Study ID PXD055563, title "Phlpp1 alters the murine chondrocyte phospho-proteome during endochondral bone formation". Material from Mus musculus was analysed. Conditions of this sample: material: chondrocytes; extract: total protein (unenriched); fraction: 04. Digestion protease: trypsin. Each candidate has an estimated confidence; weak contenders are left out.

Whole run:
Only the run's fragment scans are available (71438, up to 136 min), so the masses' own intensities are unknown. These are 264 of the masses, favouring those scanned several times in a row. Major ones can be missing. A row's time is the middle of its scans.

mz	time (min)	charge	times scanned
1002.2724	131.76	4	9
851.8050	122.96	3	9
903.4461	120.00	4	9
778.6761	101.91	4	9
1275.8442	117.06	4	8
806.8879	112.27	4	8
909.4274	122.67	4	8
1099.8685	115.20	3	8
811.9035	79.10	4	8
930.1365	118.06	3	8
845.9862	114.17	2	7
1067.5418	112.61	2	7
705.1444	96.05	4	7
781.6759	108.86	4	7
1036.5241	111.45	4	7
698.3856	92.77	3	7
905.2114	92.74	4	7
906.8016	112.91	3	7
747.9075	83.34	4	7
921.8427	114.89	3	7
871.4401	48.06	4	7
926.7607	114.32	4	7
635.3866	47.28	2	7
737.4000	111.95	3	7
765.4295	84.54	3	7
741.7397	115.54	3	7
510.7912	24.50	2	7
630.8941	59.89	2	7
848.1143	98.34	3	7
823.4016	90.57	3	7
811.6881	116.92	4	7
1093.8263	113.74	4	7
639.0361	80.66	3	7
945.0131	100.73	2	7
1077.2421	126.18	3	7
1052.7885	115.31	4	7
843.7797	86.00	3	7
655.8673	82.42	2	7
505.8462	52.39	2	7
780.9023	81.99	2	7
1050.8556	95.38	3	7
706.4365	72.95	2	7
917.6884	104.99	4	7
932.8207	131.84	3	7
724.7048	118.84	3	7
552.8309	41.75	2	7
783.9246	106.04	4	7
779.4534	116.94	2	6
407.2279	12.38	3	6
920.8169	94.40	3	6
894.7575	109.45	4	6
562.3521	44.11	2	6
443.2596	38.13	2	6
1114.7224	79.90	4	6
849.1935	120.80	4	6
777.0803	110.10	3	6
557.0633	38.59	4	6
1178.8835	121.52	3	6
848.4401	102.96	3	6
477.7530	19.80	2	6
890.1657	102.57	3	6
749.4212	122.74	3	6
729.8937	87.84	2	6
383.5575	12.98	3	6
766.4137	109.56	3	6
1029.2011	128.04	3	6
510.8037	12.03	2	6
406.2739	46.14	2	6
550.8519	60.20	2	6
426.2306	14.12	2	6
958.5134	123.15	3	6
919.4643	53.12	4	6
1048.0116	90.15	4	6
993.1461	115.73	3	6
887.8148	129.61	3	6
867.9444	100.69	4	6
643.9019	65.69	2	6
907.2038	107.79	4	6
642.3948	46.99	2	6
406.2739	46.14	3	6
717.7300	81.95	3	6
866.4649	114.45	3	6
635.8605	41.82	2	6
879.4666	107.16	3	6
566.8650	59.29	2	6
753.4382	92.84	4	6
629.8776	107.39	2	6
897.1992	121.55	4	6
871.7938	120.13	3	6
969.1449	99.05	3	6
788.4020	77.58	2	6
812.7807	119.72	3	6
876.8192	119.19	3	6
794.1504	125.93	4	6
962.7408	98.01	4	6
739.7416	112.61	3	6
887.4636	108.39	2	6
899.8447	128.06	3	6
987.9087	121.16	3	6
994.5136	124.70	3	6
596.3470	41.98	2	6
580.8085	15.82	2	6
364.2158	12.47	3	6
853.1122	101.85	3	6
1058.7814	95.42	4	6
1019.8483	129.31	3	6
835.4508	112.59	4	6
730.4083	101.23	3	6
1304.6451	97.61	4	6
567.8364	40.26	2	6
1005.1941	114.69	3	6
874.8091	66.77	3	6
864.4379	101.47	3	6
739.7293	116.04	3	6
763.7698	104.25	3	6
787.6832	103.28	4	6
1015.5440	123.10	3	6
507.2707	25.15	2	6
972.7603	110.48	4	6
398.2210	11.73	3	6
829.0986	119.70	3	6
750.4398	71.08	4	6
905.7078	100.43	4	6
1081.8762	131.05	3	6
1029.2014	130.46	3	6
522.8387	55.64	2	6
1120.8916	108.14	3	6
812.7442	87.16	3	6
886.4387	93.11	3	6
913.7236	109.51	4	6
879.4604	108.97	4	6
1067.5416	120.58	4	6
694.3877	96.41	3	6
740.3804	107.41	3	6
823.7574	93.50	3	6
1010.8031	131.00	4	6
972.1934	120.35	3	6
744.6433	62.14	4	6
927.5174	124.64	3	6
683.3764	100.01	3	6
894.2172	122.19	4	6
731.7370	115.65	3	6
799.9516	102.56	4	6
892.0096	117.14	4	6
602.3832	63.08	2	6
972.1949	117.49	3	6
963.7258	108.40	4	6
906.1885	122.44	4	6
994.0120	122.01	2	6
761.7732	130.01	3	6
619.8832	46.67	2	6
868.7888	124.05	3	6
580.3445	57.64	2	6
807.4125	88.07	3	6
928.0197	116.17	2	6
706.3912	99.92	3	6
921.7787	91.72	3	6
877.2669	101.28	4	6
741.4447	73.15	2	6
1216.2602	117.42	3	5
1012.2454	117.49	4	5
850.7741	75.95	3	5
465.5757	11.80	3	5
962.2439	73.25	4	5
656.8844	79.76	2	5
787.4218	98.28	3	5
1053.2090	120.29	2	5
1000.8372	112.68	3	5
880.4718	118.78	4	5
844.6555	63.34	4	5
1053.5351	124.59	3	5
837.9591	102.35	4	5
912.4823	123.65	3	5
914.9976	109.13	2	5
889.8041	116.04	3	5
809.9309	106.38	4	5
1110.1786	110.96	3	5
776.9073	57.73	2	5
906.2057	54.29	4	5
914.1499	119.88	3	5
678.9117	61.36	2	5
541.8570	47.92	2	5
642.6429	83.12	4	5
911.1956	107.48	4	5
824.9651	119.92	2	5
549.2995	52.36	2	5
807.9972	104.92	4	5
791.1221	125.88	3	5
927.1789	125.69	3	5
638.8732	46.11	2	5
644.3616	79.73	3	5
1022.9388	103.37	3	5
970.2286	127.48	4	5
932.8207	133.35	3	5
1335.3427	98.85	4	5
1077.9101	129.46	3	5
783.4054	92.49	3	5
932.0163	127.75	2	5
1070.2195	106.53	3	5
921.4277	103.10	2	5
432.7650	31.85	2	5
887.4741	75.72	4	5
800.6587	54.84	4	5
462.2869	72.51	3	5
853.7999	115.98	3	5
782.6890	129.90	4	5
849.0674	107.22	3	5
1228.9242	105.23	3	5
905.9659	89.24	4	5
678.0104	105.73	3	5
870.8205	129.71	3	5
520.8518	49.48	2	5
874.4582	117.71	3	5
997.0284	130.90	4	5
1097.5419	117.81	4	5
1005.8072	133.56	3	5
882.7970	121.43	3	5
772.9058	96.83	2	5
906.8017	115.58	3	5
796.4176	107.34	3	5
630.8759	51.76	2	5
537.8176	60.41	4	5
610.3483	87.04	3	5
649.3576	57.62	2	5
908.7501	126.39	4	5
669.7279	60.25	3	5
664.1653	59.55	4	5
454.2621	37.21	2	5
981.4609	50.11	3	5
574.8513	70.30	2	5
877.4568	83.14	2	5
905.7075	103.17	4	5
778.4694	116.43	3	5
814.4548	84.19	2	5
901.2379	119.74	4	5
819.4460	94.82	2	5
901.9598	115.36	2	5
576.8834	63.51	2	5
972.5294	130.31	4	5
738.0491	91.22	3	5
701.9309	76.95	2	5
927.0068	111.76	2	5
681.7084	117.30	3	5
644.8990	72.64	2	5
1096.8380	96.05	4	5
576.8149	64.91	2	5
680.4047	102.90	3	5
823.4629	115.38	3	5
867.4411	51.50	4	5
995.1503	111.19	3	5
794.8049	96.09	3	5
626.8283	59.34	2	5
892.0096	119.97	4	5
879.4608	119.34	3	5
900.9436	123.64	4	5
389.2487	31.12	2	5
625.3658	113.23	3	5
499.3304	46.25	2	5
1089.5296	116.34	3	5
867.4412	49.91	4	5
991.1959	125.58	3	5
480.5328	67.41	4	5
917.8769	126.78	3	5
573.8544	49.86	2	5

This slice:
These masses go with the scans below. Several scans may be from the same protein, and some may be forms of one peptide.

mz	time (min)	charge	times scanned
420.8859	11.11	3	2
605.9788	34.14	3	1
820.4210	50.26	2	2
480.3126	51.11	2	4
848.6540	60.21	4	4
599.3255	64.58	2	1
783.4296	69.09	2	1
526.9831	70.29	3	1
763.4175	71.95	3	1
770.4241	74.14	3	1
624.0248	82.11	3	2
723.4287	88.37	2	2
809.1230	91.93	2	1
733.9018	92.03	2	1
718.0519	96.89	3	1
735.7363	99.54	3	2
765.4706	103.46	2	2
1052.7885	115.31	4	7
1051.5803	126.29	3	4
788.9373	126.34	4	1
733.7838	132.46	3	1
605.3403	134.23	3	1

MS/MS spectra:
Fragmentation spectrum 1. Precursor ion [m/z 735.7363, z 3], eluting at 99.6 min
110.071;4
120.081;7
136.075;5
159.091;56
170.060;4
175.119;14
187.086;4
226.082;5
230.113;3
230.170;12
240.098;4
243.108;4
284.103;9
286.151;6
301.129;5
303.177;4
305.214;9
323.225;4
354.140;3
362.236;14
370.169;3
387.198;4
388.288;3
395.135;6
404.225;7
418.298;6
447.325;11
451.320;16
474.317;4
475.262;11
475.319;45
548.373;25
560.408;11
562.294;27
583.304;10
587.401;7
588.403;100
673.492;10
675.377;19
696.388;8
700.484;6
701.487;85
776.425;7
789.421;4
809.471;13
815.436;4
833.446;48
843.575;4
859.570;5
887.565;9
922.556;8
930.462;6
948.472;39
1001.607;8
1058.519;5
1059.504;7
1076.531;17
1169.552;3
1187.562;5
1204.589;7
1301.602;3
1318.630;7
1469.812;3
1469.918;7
Call: (+304.21)-GLLLWNQQDGTLSATQR 99%
Source protein: ER membrane protein complex subunit 10 (Emc10, Q3TAS6)
Labelled peaks: 175.119 -> y1, 303.177 -> y2, 404.225 -> y3, 475.262 -> y4, 562.294 -> y5, 675.377 -> y6, 776.425 -> y7, 833.446 -> y8, 948.472 -> y9, 1076.531 -> y10, 1204.589 -> y11, 1318.630 -> y12, 362.236 -> b1, 475.319 -> b2, 588.403 -> b3, 701.487 -> b4, 887.565 -> b5, 1001.607 -> b6, 286.151 -> y2-NH3, 387.198 -> y3-NH3, 815.436 -> y8-H2O, 930.462 -> y9-H2O, 1058.519 -> y10-H2O, 1059.504 -> y10-NH3, 1187.562 -> y11-NH3, 1301.602 -> y12-NH3, 447.325 -> a2, 560.408 -> a3, 673.492 -> a4, 859.570 -> a5, 230.113 -> int TQ, 243.108 -> int NQ, 301.129 -> int WN, 159.091 -> immonium W, 305.214 -> cleaved tag

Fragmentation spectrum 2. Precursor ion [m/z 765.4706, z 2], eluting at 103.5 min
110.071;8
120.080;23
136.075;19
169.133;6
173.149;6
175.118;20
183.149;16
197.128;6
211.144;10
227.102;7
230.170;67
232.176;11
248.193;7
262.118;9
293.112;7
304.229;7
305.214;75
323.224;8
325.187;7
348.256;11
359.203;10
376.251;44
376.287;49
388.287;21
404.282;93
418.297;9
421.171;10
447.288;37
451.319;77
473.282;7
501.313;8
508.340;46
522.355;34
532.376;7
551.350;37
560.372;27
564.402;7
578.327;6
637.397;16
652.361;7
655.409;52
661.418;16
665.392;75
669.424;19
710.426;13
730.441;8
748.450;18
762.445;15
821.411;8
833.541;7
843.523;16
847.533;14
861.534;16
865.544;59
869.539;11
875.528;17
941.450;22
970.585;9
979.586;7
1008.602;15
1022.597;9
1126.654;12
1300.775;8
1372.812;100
Call: (+304.21)-VFNPIFGK(+304.21) 99%
Source protein: ER membrane protein complex subunit 1 (Emc1, Q8C7X2)
Labelled peaks: 451.319 -> y1, 508.340 -> y2, 655.409 -> y3, 865.544 -> y5, 979.586 -> y6, 1126.654 -> y7, 404.282 -> b1, 551.350 -> b2, 665.392 -> b3, 762.445 -> b4, 875.528 -> b5, 1022.597 -> b6, 376.287 -> a1, 637.397 -> a3, 847.533 -> a5, 183.149 -> int PI-CO, 211.144 -> int PI, 262.118 -> int FN, 325.187 -> int NPI, 120.080 -> immonium F, 305.214 -> cleaved tag

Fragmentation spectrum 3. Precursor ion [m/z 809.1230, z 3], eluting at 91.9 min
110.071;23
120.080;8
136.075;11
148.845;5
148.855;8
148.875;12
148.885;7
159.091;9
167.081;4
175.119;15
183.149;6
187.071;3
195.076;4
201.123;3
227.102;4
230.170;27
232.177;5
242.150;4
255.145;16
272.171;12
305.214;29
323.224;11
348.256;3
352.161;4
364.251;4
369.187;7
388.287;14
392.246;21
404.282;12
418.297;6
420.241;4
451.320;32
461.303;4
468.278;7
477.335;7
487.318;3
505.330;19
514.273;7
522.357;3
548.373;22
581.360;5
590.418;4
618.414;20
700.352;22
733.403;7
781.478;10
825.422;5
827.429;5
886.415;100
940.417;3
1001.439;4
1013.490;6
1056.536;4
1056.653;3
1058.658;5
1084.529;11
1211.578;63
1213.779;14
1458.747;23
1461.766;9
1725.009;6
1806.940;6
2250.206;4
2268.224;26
Call: (+304.21)-SLIYK(+304.21)PLDGEWGANPR via the M+1 peak 99%
Source protein: PH-interacting protein (Phip, Q8VDD9)
Labelled peaks: 175.119 -> y1, 272.171 -> y2, 514.273 -> y5, 700.352 -> y6, 886.415 -> y8, 1001.439 -> y9, 1211.578 -> y11, 1806.940 -> y13, 392.246 -> b1, 505.330 -> b2, 618.414 -> b3, 781.478 -> b4, 1213.779 -> b5, 1725.009 -> b10, 255.145 -> y2-NH3, 369.187 -> y3-NH3, 487.318 -> b2-H2O, 364.251 -> a1, 477.335 -> a2, 590.418 -> a3, 187.071 -> int GE, 136.075 -> immonium Y, 159.091 -> immonium W, 305.214 -> cleaved tag

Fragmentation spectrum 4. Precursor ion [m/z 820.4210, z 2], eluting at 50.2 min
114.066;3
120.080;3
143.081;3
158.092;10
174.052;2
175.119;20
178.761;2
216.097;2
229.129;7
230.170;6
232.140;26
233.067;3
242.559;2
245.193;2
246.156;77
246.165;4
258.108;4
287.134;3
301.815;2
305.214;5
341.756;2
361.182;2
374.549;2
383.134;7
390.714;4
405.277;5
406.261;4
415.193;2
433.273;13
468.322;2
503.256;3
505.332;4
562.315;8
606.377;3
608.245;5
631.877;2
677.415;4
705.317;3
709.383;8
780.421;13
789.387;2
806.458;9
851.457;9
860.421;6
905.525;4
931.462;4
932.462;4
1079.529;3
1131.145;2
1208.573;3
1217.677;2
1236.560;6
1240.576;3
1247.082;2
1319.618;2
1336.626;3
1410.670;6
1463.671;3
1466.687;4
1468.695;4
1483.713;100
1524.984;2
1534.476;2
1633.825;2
Call: (+304.21)-QEFAASQAAADAR 99%
Source protein: Mitochondrial import inner membrane translocase subunit TIM16 (Pam16, Q9CQV1)
Labelled peaks: 175.119 -> y1, 246.156 -> y2, 361.182 -> y3, 503.256 -> y5, 789.387 -> y8, 860.421 -> y9, 931.462 -> y10, 433.273 -> b1, 562.315 -> b2, 709.383 -> b3, 780.421 -> b4, 851.457 -> b5, 158.092 -> y1-NH3, 229.129 -> y2-NH3, 415.193 -> y4-NH3, 405.277 -> a1, 143.081 -> int AA, 216.097 -> int SQ, 258.108 -> int AAD, 287.134 -> int ASQ, 120.080 -> immonium F, 305.214 -> cleaved tag, 932.462 -> y10 13C

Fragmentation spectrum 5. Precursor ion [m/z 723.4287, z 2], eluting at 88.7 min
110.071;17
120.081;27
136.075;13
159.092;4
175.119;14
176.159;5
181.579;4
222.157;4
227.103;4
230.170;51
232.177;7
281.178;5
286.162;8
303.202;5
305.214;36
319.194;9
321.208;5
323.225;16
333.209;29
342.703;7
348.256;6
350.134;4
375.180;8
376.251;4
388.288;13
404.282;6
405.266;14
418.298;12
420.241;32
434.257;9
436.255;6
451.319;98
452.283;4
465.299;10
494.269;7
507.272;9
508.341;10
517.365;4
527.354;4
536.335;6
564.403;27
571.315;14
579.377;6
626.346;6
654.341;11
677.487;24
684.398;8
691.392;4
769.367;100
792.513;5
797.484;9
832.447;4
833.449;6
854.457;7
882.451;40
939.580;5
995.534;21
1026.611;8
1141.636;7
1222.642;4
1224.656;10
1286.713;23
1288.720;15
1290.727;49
Call: (+304.21)-DSFDIIK(+304.21) 99%
Source protein: Fibulin-1 (Fbln1, Q08879)
Labelled peaks: 451.319 -> y1, 564.403 -> y2, 677.487 -> y3, 792.513 -> y4, 939.580 -> y5, 1026.611 -> y6, 420.241 -> b1, 507.272 -> b2, 654.341 -> b3, 769.367 -> b4, 882.451 -> b5, 995.534 -> b6, 626.346 -> a3, 854.457 -> a5, 350.134 -> int SFD, 120.081 -> immonium F, 305.214 -> cleaved tag

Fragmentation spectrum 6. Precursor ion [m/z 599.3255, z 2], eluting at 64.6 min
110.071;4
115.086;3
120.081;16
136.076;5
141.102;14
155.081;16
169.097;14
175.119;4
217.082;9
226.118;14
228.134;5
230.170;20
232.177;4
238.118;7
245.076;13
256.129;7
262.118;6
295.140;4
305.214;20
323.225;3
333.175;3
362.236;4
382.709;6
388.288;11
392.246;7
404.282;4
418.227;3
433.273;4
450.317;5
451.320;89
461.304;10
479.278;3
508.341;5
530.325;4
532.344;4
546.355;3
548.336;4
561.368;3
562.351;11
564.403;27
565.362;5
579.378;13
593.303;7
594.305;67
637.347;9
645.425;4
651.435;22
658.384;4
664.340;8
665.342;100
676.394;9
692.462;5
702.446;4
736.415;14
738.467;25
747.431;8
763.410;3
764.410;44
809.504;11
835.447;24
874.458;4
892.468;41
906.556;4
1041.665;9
Call: DEFNLQK(+304.21) 95%
Source protein: ER membrane protein complex subunit 1 (Emc1, Q8C7X2)
Labelled peaks: 451.320 -> y1, 579.378 -> y2, 692.462 -> y3, 245.076 -> b2, 561.368 -> y2-H2O, 562.351 -> y2-NH3, 217.082 -> a2, 120.081 -> immonium F, 305.214 -> cleaved tag

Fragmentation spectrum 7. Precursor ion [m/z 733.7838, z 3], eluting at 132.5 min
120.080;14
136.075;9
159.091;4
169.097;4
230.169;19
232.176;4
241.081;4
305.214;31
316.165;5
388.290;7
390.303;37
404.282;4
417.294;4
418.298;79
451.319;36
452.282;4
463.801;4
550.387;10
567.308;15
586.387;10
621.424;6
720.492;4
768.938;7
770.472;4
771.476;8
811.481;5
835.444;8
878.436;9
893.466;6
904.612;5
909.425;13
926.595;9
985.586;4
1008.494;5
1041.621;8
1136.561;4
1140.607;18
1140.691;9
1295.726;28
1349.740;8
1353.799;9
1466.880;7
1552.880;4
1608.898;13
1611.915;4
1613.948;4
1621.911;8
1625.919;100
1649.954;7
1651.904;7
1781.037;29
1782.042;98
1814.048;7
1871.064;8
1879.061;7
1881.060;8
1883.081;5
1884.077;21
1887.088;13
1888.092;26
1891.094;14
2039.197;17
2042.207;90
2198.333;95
Call: (+304.21)-IPAFLNVVDIAGLVK(+304.21) + a sodium ion in place of a proton (+21.982 Da) (site open) 90%
Source protein: Obg-like ATPase 1 (Ola1, Q9CZ30)
Labelled peaks: 451.319 -> y1, 550.387 -> y2, 720.492 -> y4, 904.612 -> y6, 1041.621 -> y7, 1140.691 -> y8, 1353.799 -> y10, 1466.880 -> y11, 1613.948 -> y12, 1782.042 -> y14, 418.298 -> b1, 586.387 -> b3, 1295.726 -> b9, 1649.954 -> b13, 390.303 -> a1, 316.165 -> int PAF, 120.080 -> immonium F, 305.214 -> cleaved tag

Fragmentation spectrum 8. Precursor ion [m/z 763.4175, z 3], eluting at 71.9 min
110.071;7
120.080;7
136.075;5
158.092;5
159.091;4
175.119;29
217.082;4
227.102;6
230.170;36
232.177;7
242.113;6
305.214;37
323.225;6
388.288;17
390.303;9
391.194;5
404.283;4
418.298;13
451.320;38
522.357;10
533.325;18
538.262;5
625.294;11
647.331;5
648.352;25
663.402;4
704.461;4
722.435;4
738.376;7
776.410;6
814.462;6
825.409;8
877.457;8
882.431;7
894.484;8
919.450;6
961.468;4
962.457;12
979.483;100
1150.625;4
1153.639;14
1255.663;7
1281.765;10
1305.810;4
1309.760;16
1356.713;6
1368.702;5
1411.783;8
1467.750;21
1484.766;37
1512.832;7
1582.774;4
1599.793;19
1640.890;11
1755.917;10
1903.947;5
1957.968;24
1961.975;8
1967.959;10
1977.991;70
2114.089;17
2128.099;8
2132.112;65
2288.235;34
Call: (+304.21)-LDDQTK(+304.21)PGSLSFSER 99%
Source protein: Runt-related transcription factor 1 (Runx1, Q03347)
Labelled peaks: 175.119 -> y1, 391.194 -> y3, 538.262 -> y4, 625.294 -> y5, 738.376 -> y6, 825.409 -> y7, 882.431 -> y8, 979.483 -> y9, 1411.783 -> y10, 1512.832 -> y11, 1640.890 -> y12, 1755.917 -> y13, 418.298 -> b1, 533.325 -> b2, 648.352 -> b3, 776.410 -> b4, 877.457 -> b5, 1309.760 -> b6, 158.092 -> y1-NH3, 961.468 -> y9-H2O, 962.457 -> y9-NH3, 390.303 -> a1, 1281.765 -> a6, 2288.235 -> precursor, 242.113 -> int PGS, 120.080 -> immonium F, 305.214 -> cleaved tag

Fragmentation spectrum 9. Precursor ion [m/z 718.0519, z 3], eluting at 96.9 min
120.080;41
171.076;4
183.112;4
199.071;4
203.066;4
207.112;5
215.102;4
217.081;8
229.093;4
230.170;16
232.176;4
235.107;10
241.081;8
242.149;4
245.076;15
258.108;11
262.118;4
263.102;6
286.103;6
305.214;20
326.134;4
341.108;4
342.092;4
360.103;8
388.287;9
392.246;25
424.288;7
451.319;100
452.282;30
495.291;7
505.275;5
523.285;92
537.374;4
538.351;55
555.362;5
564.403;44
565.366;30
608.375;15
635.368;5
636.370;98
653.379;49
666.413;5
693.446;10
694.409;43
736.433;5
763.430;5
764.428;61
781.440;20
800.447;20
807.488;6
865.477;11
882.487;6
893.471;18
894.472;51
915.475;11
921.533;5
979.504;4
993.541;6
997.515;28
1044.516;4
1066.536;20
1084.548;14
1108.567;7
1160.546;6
Call: (+304.21)-FLESTDSFNNELK(+304.21) 99%
Source protein: SWI/SNF-related matrix-associated actin-dependent regulator of chromatin subfamily E member 1 (Smarce1, O54941)
Labelled peaks: 451.319 -> y1, 564.403 -> y2, 693.446 -> y3, 807.488 -> y4, 921.533 -> y5, 452.282 -> b1, 565.366 -> b2, 694.409 -> b3, 781.440 -> b4, 882.487 -> b5, 997.515 -> b6, 1084.548 -> b7, 763.430 -> b4-H2O, 979.504 -> b6-H2O, 1066.536 -> b7-H2O, 424.288 -> a1, 537.374 -> a2, 666.413 -> a3, 120.080 -> immonium F, 305.214 -> cleaved tag
Further peaks fit a co-eluting peptide: (+304.21)-SMIQEVDEDFDSK(+304.21), 3+, precursor 717.70. Ions: 523.285 -> b2, 538.351 -> y2, 636.370 -> b3, 653.379 -> y3, 764.428 -> b4, 800.447 -> y4, 893.471 -> b5, 915.475 -> y5, 1044.516 -> y6

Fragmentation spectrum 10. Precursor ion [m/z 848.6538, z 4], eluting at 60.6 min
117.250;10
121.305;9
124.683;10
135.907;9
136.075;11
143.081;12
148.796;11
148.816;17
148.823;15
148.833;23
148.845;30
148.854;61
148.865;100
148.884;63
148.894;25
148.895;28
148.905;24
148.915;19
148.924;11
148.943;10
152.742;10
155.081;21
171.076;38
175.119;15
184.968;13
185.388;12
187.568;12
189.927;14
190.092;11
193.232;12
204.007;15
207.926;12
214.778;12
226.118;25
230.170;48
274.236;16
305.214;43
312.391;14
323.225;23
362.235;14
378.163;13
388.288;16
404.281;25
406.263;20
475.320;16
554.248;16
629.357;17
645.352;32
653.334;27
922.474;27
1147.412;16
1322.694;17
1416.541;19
Call: not identified

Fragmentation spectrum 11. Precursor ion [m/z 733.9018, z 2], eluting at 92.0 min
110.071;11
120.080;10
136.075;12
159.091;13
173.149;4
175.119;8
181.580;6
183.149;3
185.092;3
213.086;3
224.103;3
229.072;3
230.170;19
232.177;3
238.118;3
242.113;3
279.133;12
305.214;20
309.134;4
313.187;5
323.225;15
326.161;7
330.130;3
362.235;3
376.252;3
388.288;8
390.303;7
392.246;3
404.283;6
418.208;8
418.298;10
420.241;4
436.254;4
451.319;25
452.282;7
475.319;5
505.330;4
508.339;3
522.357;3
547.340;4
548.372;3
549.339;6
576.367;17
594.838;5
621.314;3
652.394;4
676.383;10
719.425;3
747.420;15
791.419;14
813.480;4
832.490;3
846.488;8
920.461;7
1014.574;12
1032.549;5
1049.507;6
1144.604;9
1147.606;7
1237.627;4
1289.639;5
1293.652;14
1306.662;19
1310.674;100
Call: (+304.21)-LEEAVWRPY 99%
Source protein: Runt-related transcription factor 1 (Runx1, Q03347)
Labelled peaks: 279.133 -> y2, 621.314 -> y4, 791.419 -> y6, 920.461 -> y7, 1049.507 -> y8, 418.298 -> b1, 547.340 -> b2, 676.383 -> b3, 747.420 -> b4, 846.488 -> b5, 594.838 -> b7++, 418.208 -> y3-NH3, 390.303 -> a1, 719.425 -> a4, 330.130 -> int EEA, 136.075 -> immonium Y, 159.091 -> immonium W, 305.214 -> cleaved tag

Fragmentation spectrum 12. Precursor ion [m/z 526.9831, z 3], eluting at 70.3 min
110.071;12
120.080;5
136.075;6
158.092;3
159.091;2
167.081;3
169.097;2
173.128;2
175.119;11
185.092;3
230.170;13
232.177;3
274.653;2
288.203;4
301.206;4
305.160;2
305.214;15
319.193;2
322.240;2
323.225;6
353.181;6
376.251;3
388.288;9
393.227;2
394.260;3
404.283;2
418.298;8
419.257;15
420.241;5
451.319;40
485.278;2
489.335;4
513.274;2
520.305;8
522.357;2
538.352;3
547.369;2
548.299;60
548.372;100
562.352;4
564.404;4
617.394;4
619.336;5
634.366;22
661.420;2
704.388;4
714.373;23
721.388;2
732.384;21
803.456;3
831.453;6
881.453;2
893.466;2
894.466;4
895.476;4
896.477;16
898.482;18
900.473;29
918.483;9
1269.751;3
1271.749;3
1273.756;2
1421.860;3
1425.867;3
Call: (+304.21)-NEPSVSIPK(+304.21) 99%
Source protein: Protein PRRC2C (Prrc2c, Q3TLH4)
Labelled peaks: 451.319 -> y1, 548.372 -> y2, 419.257 -> b1, 548.299 -> b2, 732.384 -> b4, 831.453 -> b5, 918.483 -> b6, 714.373 -> b4-H2O, 900.473 -> b6-H2O, 520.305 -> a2, 704.388 -> a4, 803.456 -> a5, 167.081 -> int PS-H2O, 185.092 -> int PS, 305.214 -> cleaved tag

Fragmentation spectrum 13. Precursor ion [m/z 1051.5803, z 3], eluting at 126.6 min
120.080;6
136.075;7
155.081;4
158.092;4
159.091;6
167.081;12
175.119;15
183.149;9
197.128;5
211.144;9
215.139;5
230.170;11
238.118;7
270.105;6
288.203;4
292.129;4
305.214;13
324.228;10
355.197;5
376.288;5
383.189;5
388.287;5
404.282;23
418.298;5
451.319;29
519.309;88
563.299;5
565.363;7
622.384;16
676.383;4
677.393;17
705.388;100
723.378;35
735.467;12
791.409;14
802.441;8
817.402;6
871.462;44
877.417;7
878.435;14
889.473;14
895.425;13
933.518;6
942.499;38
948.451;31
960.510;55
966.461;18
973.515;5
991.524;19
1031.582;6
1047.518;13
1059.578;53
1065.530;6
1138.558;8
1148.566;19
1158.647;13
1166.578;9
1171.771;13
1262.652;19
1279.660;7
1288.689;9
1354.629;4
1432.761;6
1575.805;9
Call: (+304.21)-EELDSLM(+15.99)TDETIANVPILILGNK(+304.21) 99%
Source protein: Small COPII coat GTPase SAR1B (Sar1b, Q9CQC9)
Labelled peaks: 451.319 -> y1, 565.363 -> y2, 622.384 -> y3, 735.467 -> y4, 1171.771 -> y8, 563.299 -> b2, 676.383 -> b3, 791.409 -> b4, 878.435 -> b5, 991.524 -> b6, 1138.558 -> b7, 1354.629 -> b9, 973.515 -> b6-H2O, 305.214 -> cleaved tag

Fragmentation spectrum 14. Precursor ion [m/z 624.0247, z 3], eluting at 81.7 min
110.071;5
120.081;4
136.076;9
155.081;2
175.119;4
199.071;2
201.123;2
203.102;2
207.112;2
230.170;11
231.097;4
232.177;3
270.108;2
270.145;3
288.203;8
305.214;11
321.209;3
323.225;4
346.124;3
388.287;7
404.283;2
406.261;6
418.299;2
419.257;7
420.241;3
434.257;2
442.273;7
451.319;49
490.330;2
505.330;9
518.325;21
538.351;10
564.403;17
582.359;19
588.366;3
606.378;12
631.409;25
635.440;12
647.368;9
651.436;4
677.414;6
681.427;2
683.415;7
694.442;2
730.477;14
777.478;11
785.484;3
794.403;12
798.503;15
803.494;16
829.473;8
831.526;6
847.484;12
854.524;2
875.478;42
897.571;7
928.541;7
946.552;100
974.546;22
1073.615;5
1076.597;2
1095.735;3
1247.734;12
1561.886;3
Call: (+304.21)-NVLVTEDNVMK(+304.21) 95%
Source protein: Fibroblast growth factor receptor 3 (Fgfr3, Q61851) (or a close relative)
Labelled peaks: 451.319 -> y1, 582.359 -> y2, 681.427 -> y3, 419.257 -> b1, 518.325 -> b2, 631.409 -> b3, 730.477 -> b4, 831.526 -> b5, 490.330 -> a2, 346.124 -> int TED, 305.214 -> cleaved tag

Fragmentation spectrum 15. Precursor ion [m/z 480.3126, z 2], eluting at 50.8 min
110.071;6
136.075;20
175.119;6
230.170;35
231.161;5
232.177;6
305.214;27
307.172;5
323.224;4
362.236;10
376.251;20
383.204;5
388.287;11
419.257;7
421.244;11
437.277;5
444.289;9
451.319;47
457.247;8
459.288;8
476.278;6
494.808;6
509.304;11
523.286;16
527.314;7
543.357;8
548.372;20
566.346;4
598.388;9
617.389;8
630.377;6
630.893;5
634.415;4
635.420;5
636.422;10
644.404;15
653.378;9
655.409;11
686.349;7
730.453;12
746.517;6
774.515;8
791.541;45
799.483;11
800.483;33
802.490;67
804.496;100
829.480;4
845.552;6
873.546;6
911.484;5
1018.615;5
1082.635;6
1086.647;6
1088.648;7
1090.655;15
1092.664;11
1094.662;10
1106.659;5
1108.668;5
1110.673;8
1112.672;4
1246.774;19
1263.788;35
Call: unknown

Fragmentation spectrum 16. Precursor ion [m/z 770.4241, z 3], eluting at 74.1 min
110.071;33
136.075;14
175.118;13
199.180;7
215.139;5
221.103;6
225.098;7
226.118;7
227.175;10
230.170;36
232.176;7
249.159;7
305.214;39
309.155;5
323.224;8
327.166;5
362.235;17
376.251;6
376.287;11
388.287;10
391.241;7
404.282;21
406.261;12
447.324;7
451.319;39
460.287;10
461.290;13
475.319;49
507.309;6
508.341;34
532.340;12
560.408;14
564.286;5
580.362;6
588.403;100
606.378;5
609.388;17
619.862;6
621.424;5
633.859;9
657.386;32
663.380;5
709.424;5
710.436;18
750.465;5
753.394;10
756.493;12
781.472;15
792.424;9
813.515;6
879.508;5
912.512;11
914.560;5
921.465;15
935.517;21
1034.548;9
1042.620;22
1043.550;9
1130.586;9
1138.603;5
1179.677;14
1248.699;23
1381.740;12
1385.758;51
Call: (+304.21)-GLIPAGTQHSMMATTGK(+304.21) 99%
Source protein: Protein PRRC2C (Prrc2c, Q3TLH4)
Labelled peaks: 451.319 -> y1, 508.341 -> y2, 609.388 -> y3, 710.436 -> y4, 781.472 -> y5, 391.241 -> y5++, 912.512 -> y6, 1043.550 -> y7, 1130.586 -> y8, 362.235 -> b1, 475.319 -> b2, 588.403 -> b3, 756.493 -> b5, 813.515 -> b6, 914.560 -> b7, 1042.620 -> b8, 1179.677 -> b9, 633.859 -> b10++, 1248.699 -> b10-H2O, 921.465 -> b16-NH3++, 447.324 -> a2, 560.408 -> a3, 199.180 -> int LI-CO, 225.098 -> int HS, 226.118 -> int PAG, 227.175 -> int LI, 327.166 -> int PAGT, 110.071 -> immonium H, 305.214 -> cleaved tag

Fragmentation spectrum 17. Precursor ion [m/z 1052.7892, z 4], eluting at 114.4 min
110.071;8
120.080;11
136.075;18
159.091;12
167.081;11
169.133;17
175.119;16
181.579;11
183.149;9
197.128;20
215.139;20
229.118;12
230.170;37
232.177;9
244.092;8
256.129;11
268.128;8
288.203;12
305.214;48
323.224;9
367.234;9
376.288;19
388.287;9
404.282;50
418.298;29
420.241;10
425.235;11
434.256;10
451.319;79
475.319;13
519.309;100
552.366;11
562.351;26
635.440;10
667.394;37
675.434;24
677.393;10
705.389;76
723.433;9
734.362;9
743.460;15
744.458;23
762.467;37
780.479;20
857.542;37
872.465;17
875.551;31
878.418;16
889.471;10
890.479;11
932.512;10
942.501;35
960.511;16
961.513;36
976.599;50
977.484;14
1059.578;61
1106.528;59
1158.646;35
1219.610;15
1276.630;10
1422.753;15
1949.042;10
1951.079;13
Call: (+304.21)-N(+0.98)GQESGVEIGIDTIQFGAPASNGNENEVVPVLSEK(+304.21) 90%
Source protein: Protein PRRC2C (Prrc2c, Q3TLH4)
Labelled peaks: 451.319 -> y1, 667.394 -> y3, 780.479 -> y4, 976.599 -> y6, 420.241 -> b1, 734.362 -> b4, 878.418 -> b6, 977.484 -> b7, 1106.528 -> b8, 1219.610 -> b9, 1276.630 -> b10, 562.351 -> y2-H2O, 762.467 -> y4-H2O, 256.129 -> int PAS, 120.080 -> immonium F, 305.214 -> cleaved tag

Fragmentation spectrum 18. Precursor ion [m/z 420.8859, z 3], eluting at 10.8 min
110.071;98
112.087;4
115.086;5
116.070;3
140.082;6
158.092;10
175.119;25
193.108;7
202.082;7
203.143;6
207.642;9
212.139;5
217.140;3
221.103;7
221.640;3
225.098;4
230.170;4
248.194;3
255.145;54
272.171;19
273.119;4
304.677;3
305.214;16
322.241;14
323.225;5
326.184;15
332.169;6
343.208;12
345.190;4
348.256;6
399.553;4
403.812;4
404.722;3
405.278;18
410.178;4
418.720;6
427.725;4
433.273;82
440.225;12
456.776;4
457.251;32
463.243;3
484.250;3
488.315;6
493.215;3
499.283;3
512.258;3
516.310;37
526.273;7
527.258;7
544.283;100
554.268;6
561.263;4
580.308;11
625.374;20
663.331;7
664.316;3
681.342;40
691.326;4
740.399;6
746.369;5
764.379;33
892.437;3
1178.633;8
Call: (+304.21)-QM(+15.99)HSNAPR 99%
Source protein: PH-interacting protein (Phip, Q8VDD9)
Labelled peaks: 175.119 -> y1, 272.171 -> y2, 343.208 -> y3, 457.251 -> y4, 544.283 -> y5, 681.342 -> y6, 433.273 -> b1, 580.308 -> b2, 158.092 -> y1-NH3, 255.145 -> y2-NH3, 326.184 -> y3-NH3, 440.225 -> y4-NH3, 526.273 -> y5-H2O, 527.258 -> y5-NH3, 663.331 -> y6-H2O, 664.316 -> y6-NH3, 332.169 -> y6-H2O++, 764.379 -> y7-CH4SO, 516.310 -> b2-CH4SO, 740.399 -> b4-CH4SO, 405.278 -> a1, 399.553 -> precursor-CH4SO+++, 202.082 -> int SN, 225.098 -> int HS, 273.119 -> int SNA, 410.178 -> int HSNA, 110.071 -> immonium H, 112.087 -> immonium R-NH3, 305.214 -> cleaved tag

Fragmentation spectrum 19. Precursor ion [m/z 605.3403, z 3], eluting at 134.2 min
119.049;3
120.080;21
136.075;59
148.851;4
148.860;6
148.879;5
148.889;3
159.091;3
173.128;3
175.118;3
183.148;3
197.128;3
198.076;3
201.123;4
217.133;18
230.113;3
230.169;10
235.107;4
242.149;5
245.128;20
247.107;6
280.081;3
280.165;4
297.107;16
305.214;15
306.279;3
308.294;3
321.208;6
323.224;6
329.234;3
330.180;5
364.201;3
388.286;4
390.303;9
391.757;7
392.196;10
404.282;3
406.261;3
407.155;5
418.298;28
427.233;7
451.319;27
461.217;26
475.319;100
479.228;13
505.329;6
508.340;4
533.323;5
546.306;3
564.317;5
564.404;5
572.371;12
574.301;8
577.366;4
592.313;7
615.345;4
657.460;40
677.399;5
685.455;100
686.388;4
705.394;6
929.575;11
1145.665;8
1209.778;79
Call: (+304.21)-LGPIPFFSLLQYD 99%
Source protein: Adenine phosphoribosyltransferase (Aprt, P08030)
Labelled peaks: 297.107 -> y2, 418.298 -> b1, 475.319 -> b2, 572.371 -> b3, 685.455 -> b4, 929.575 -> b6, 407.155 -> y3-H2O, 1145.665 -> b8-H2O, 390.303 -> a1, 657.460 -> a4, 173.128 -> int SL-CO, 201.123 -> int SL, 217.133 -> int PF-CO, 235.107 -> int FS, 242.149 -> int LQ, 245.128 -> int PF, 392.196 -> int PFF, 479.228 -> int PFFS, 592.313 -> int PFFSL, 705.394 -> int PFFSLL, 120.080 -> immonium F, 136.075 -> immonium Y, 305.214 -> cleaved tag

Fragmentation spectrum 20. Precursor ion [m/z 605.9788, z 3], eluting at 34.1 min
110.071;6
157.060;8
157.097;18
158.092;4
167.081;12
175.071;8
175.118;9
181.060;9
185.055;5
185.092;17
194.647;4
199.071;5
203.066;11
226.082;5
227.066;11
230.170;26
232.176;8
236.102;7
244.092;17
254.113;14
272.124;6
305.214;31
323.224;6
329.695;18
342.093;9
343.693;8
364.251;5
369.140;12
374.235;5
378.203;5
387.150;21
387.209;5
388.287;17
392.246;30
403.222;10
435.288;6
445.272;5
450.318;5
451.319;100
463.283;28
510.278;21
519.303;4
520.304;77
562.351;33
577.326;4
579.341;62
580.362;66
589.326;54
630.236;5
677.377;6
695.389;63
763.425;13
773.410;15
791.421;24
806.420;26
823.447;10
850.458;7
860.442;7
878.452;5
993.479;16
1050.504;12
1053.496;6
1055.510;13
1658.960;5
Call: (+304.21)-SAGSPSSDQDEK(+304.21) 99%
Source protein: Protein PRRC2C (Prrc2c, Q3TLH4)
Labelled peaks: 451.319 -> y1, 580.362 -> y2, 695.389 -> y3, 823.447 -> y4, 392.246 -> b1, 463.283 -> b2, 520.304 -> b3, 791.421 -> b6, 878.452 -> b7, 993.479 -> b8, 562.351 -> y2-H2O, 677.377 -> y3-H2O, 806.420 -> y4-NH3, 403.222 -> y4-H2O++, 445.272 -> b2-H2O, 589.326 -> b4-H2O, 773.410 -> b6-H2O, 860.442 -> b7-H2O, 364.251 -> a1, 435.288 -> a2, 763.425 -> a6, 850.458 -> a7, 157.060 -> int SS-H2O, 157.097 -> int SP-CO, 167.081 -> int SP-H2O, 175.071 -> int SS, 185.055 -> int SD-H2O, 185.092 -> int SP, 203.066 -> int SD, 244.092 -> int DQ, 254.113 -> int SPS-H2O, 272.124 -> int SPS, 387.150 -> int PSSD, 630.236 -> int PSSDQD, 305.214 -> cleaved tag

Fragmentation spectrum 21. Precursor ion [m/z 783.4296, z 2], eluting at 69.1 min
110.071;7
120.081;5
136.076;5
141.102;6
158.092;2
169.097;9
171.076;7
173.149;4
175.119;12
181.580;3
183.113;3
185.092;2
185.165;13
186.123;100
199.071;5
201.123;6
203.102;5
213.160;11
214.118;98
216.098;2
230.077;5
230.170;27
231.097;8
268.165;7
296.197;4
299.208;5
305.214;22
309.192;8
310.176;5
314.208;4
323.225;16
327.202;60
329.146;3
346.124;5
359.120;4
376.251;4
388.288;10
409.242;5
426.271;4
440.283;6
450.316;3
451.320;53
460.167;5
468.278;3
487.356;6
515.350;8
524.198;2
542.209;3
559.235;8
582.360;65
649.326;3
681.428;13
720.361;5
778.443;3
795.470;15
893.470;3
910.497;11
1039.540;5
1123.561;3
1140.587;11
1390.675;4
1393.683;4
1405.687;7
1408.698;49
Compared with scan 14, the neutral mass is about 304.21 Da lighter. The peaks in common include that scan's y1, y2 and y3. Moved by the same mass: scan 14's b2 to 214.118, b3 to 327.202, b4 to 426.271.
Call: NVLVTEDNVMK(+304.21) 99%
Source protein: Fibroblast growth factor receptor 3 (Fgfr3, Q61851) (or a close relative)
Labelled peaks: 451.320 -> y1, 582.360 -> y2, 681.428 -> y3, 795.470 -> y4, 910.497 -> y5, 1039.540 -> y6, 1140.587 -> y7, 214.118 -> b2, 327.202 -> b3, 426.271 -> b4, 778.443 -> y4-NH3, 893.470 -> y5-NH3, 1123.561 -> y7-NH3, 309.192 -> b3-H2O, 310.176 -> b3-NH3, 409.242 -> b4-NH3, 186.123 -> a2, 299.208 -> a3, 183.113 -> int VT-H2O, 185.165 -> int VL-CO, 201.123 -> int VT, 203.102 -> int TE-CO, 213.160 -> int VL, 230.077 -> int DN, 231.097 -> int TE, 296.197 -> int LVT-H2O, 314.208 -> int LVT, 329.146 -> int DNV, 346.124 -> int TED, 359.120 -> int EDN, 460.167 -> int TEDN, 305.214 -> cleaved tag

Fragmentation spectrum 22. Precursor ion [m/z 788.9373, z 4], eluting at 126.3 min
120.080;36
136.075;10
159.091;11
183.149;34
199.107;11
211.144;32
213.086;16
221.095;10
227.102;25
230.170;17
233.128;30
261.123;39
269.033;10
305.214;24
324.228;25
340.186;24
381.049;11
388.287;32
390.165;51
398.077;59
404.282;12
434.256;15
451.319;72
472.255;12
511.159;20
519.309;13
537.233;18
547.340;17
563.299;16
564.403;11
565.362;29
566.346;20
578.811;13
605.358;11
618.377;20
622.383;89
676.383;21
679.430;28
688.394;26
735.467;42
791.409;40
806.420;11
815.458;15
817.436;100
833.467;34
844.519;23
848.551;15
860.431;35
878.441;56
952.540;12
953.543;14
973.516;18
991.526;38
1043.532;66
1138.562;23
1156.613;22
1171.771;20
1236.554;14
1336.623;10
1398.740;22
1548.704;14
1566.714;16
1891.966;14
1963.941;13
The same neutral mass as scan 13, at another charge and at about the same time. Shared peaks include that scan's b5, b6, b7, y1, y2, y3, y4 and y8.
Call: (+304.21)-EELDSLM(+15.99)TDETIANVPILILGNK(+304.21) 99%
Source protein: Small COPII coat GTPase SAR1B (Sar1b, Q9CQC9)
Labelled peaks: 451.319 -> y1, 565.362 -> y2, 622.383 -> y3, 735.467 -> y4, 848.551 -> y5, 1171.771 -> y8, 434.256 -> b1, 563.299 -> b2, 676.383 -> b3, 791.409 -> b4, 878.441 -> b5, 991.526 -> b6, 1138.562 -> b7, 605.358 -> y3-NH3, 860.431 -> b5-H2O, 973.516 -> b6-H2O, 1336.623 -> b9-H2O, 1566.714 -> b11-H2O, 1963.941 -> b15-H2O, 324.228 -> int PIL, 305.214 -> cleaved tag

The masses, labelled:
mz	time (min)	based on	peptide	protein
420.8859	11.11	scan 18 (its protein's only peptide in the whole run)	(+304.21)-QM(+15.99)HSNAPR	Phip (rests on one peptide)
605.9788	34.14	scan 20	(+304.21)-SAGSPSSDQDEK(+304.21)	Prrc2c
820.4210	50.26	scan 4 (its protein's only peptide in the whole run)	(+304.21)-QEFAASQAAADAR	Pam16 (rests on one peptide)
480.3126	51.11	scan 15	not assigned	-
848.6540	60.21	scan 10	not assigned	-
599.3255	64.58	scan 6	DEFNLQK(+304.21)	Emc1
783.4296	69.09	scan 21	NVLVTEDNVMK(+304.21)	Fgfr3 (or a close relative)
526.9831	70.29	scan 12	(+304.21)-NEPSVSIPK(+304.21)	Prrc2c
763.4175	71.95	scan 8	(+304.21)-LDDQTK(+304.21)PGSLSFSER	Runx1
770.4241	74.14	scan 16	(+304.21)-GLIPAGTQHSMMATTGK(+304.21)	Prrc2c
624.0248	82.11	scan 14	(+304.21)-NVLVTEDNVMK(+304.21)	Fgfr3 (or a close relative)
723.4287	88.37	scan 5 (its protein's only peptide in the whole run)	(+304.21)-DSFDIIK(+304.21)	Fbln1 (rests on one peptide)
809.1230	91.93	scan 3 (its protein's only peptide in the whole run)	(+304.21)-SLIYK(+304.21)PLDGEWGANPR via the M+1 peak	Phip (rests on one peptide)
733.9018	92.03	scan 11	(+304.21)-LEEAVWRPY	Runx1
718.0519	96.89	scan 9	(+304.21)-FLESTDSFNNELK(+304.21)	Smarce1
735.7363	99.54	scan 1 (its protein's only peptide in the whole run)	(+304.21)-GLLLWNQQDGTLSATQR	Emc10 (rests on one peptide)
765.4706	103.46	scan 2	(+304.21)-VFNPIFGK(+304.21)	Emc1
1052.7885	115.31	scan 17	(+304.21)-N(+0.98)GQESGVEIGIDTIQFGAPASNGNENEVVPVLSEK(+304.21)	Prrc2c
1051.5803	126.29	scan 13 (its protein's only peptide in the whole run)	(+304.21)-EELDSLM(+15.99)TDETIANVPILILGNK(+304.21)	Sar1b (rests on one peptide)
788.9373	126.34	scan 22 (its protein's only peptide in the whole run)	(+304.21)-EELDSLM(+15.99)TDETIANVPILILGNK(+304.21)	Sar1b (rests on one peptide)
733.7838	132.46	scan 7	(+304.21)-IPAFLNVVDIAGLVK(+304.21) with a sodium ion in place of a proton (+21.982 Da); the site is not settled	Ola1
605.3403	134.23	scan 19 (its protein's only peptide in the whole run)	(+304.21)-LGPIPFFSLLQYD	Aprt (rests on one peptide)

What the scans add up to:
- Scans 2 and 6: 2 peptides of ER membrane protein complex subunit 1 (Emc1, Q8C7X2). These scans cover residues 532-538 and 607-614 of its 997 residues.
- Scans 3 and 18: 2 peptides of PH-interacting protein (Phip, Q8VDD9). These scans cover residues 700-707 and 1146-1161 of its 1821 residues.
- Scans 8 and 11: 2 peptides of Runt-related transcription factor 1 (Runx1, Q03347). These scans cover residues 183-197 and 443-451 of its 451 residues.
- Scans 12, 16, 17 and 20: 4 peptides of Protein PRRC2C (Prrc2c, Q3TLH4). These scans cover residues 186-197, 915-923, 1993-2027 and 2590-2606 of its 2846 residues.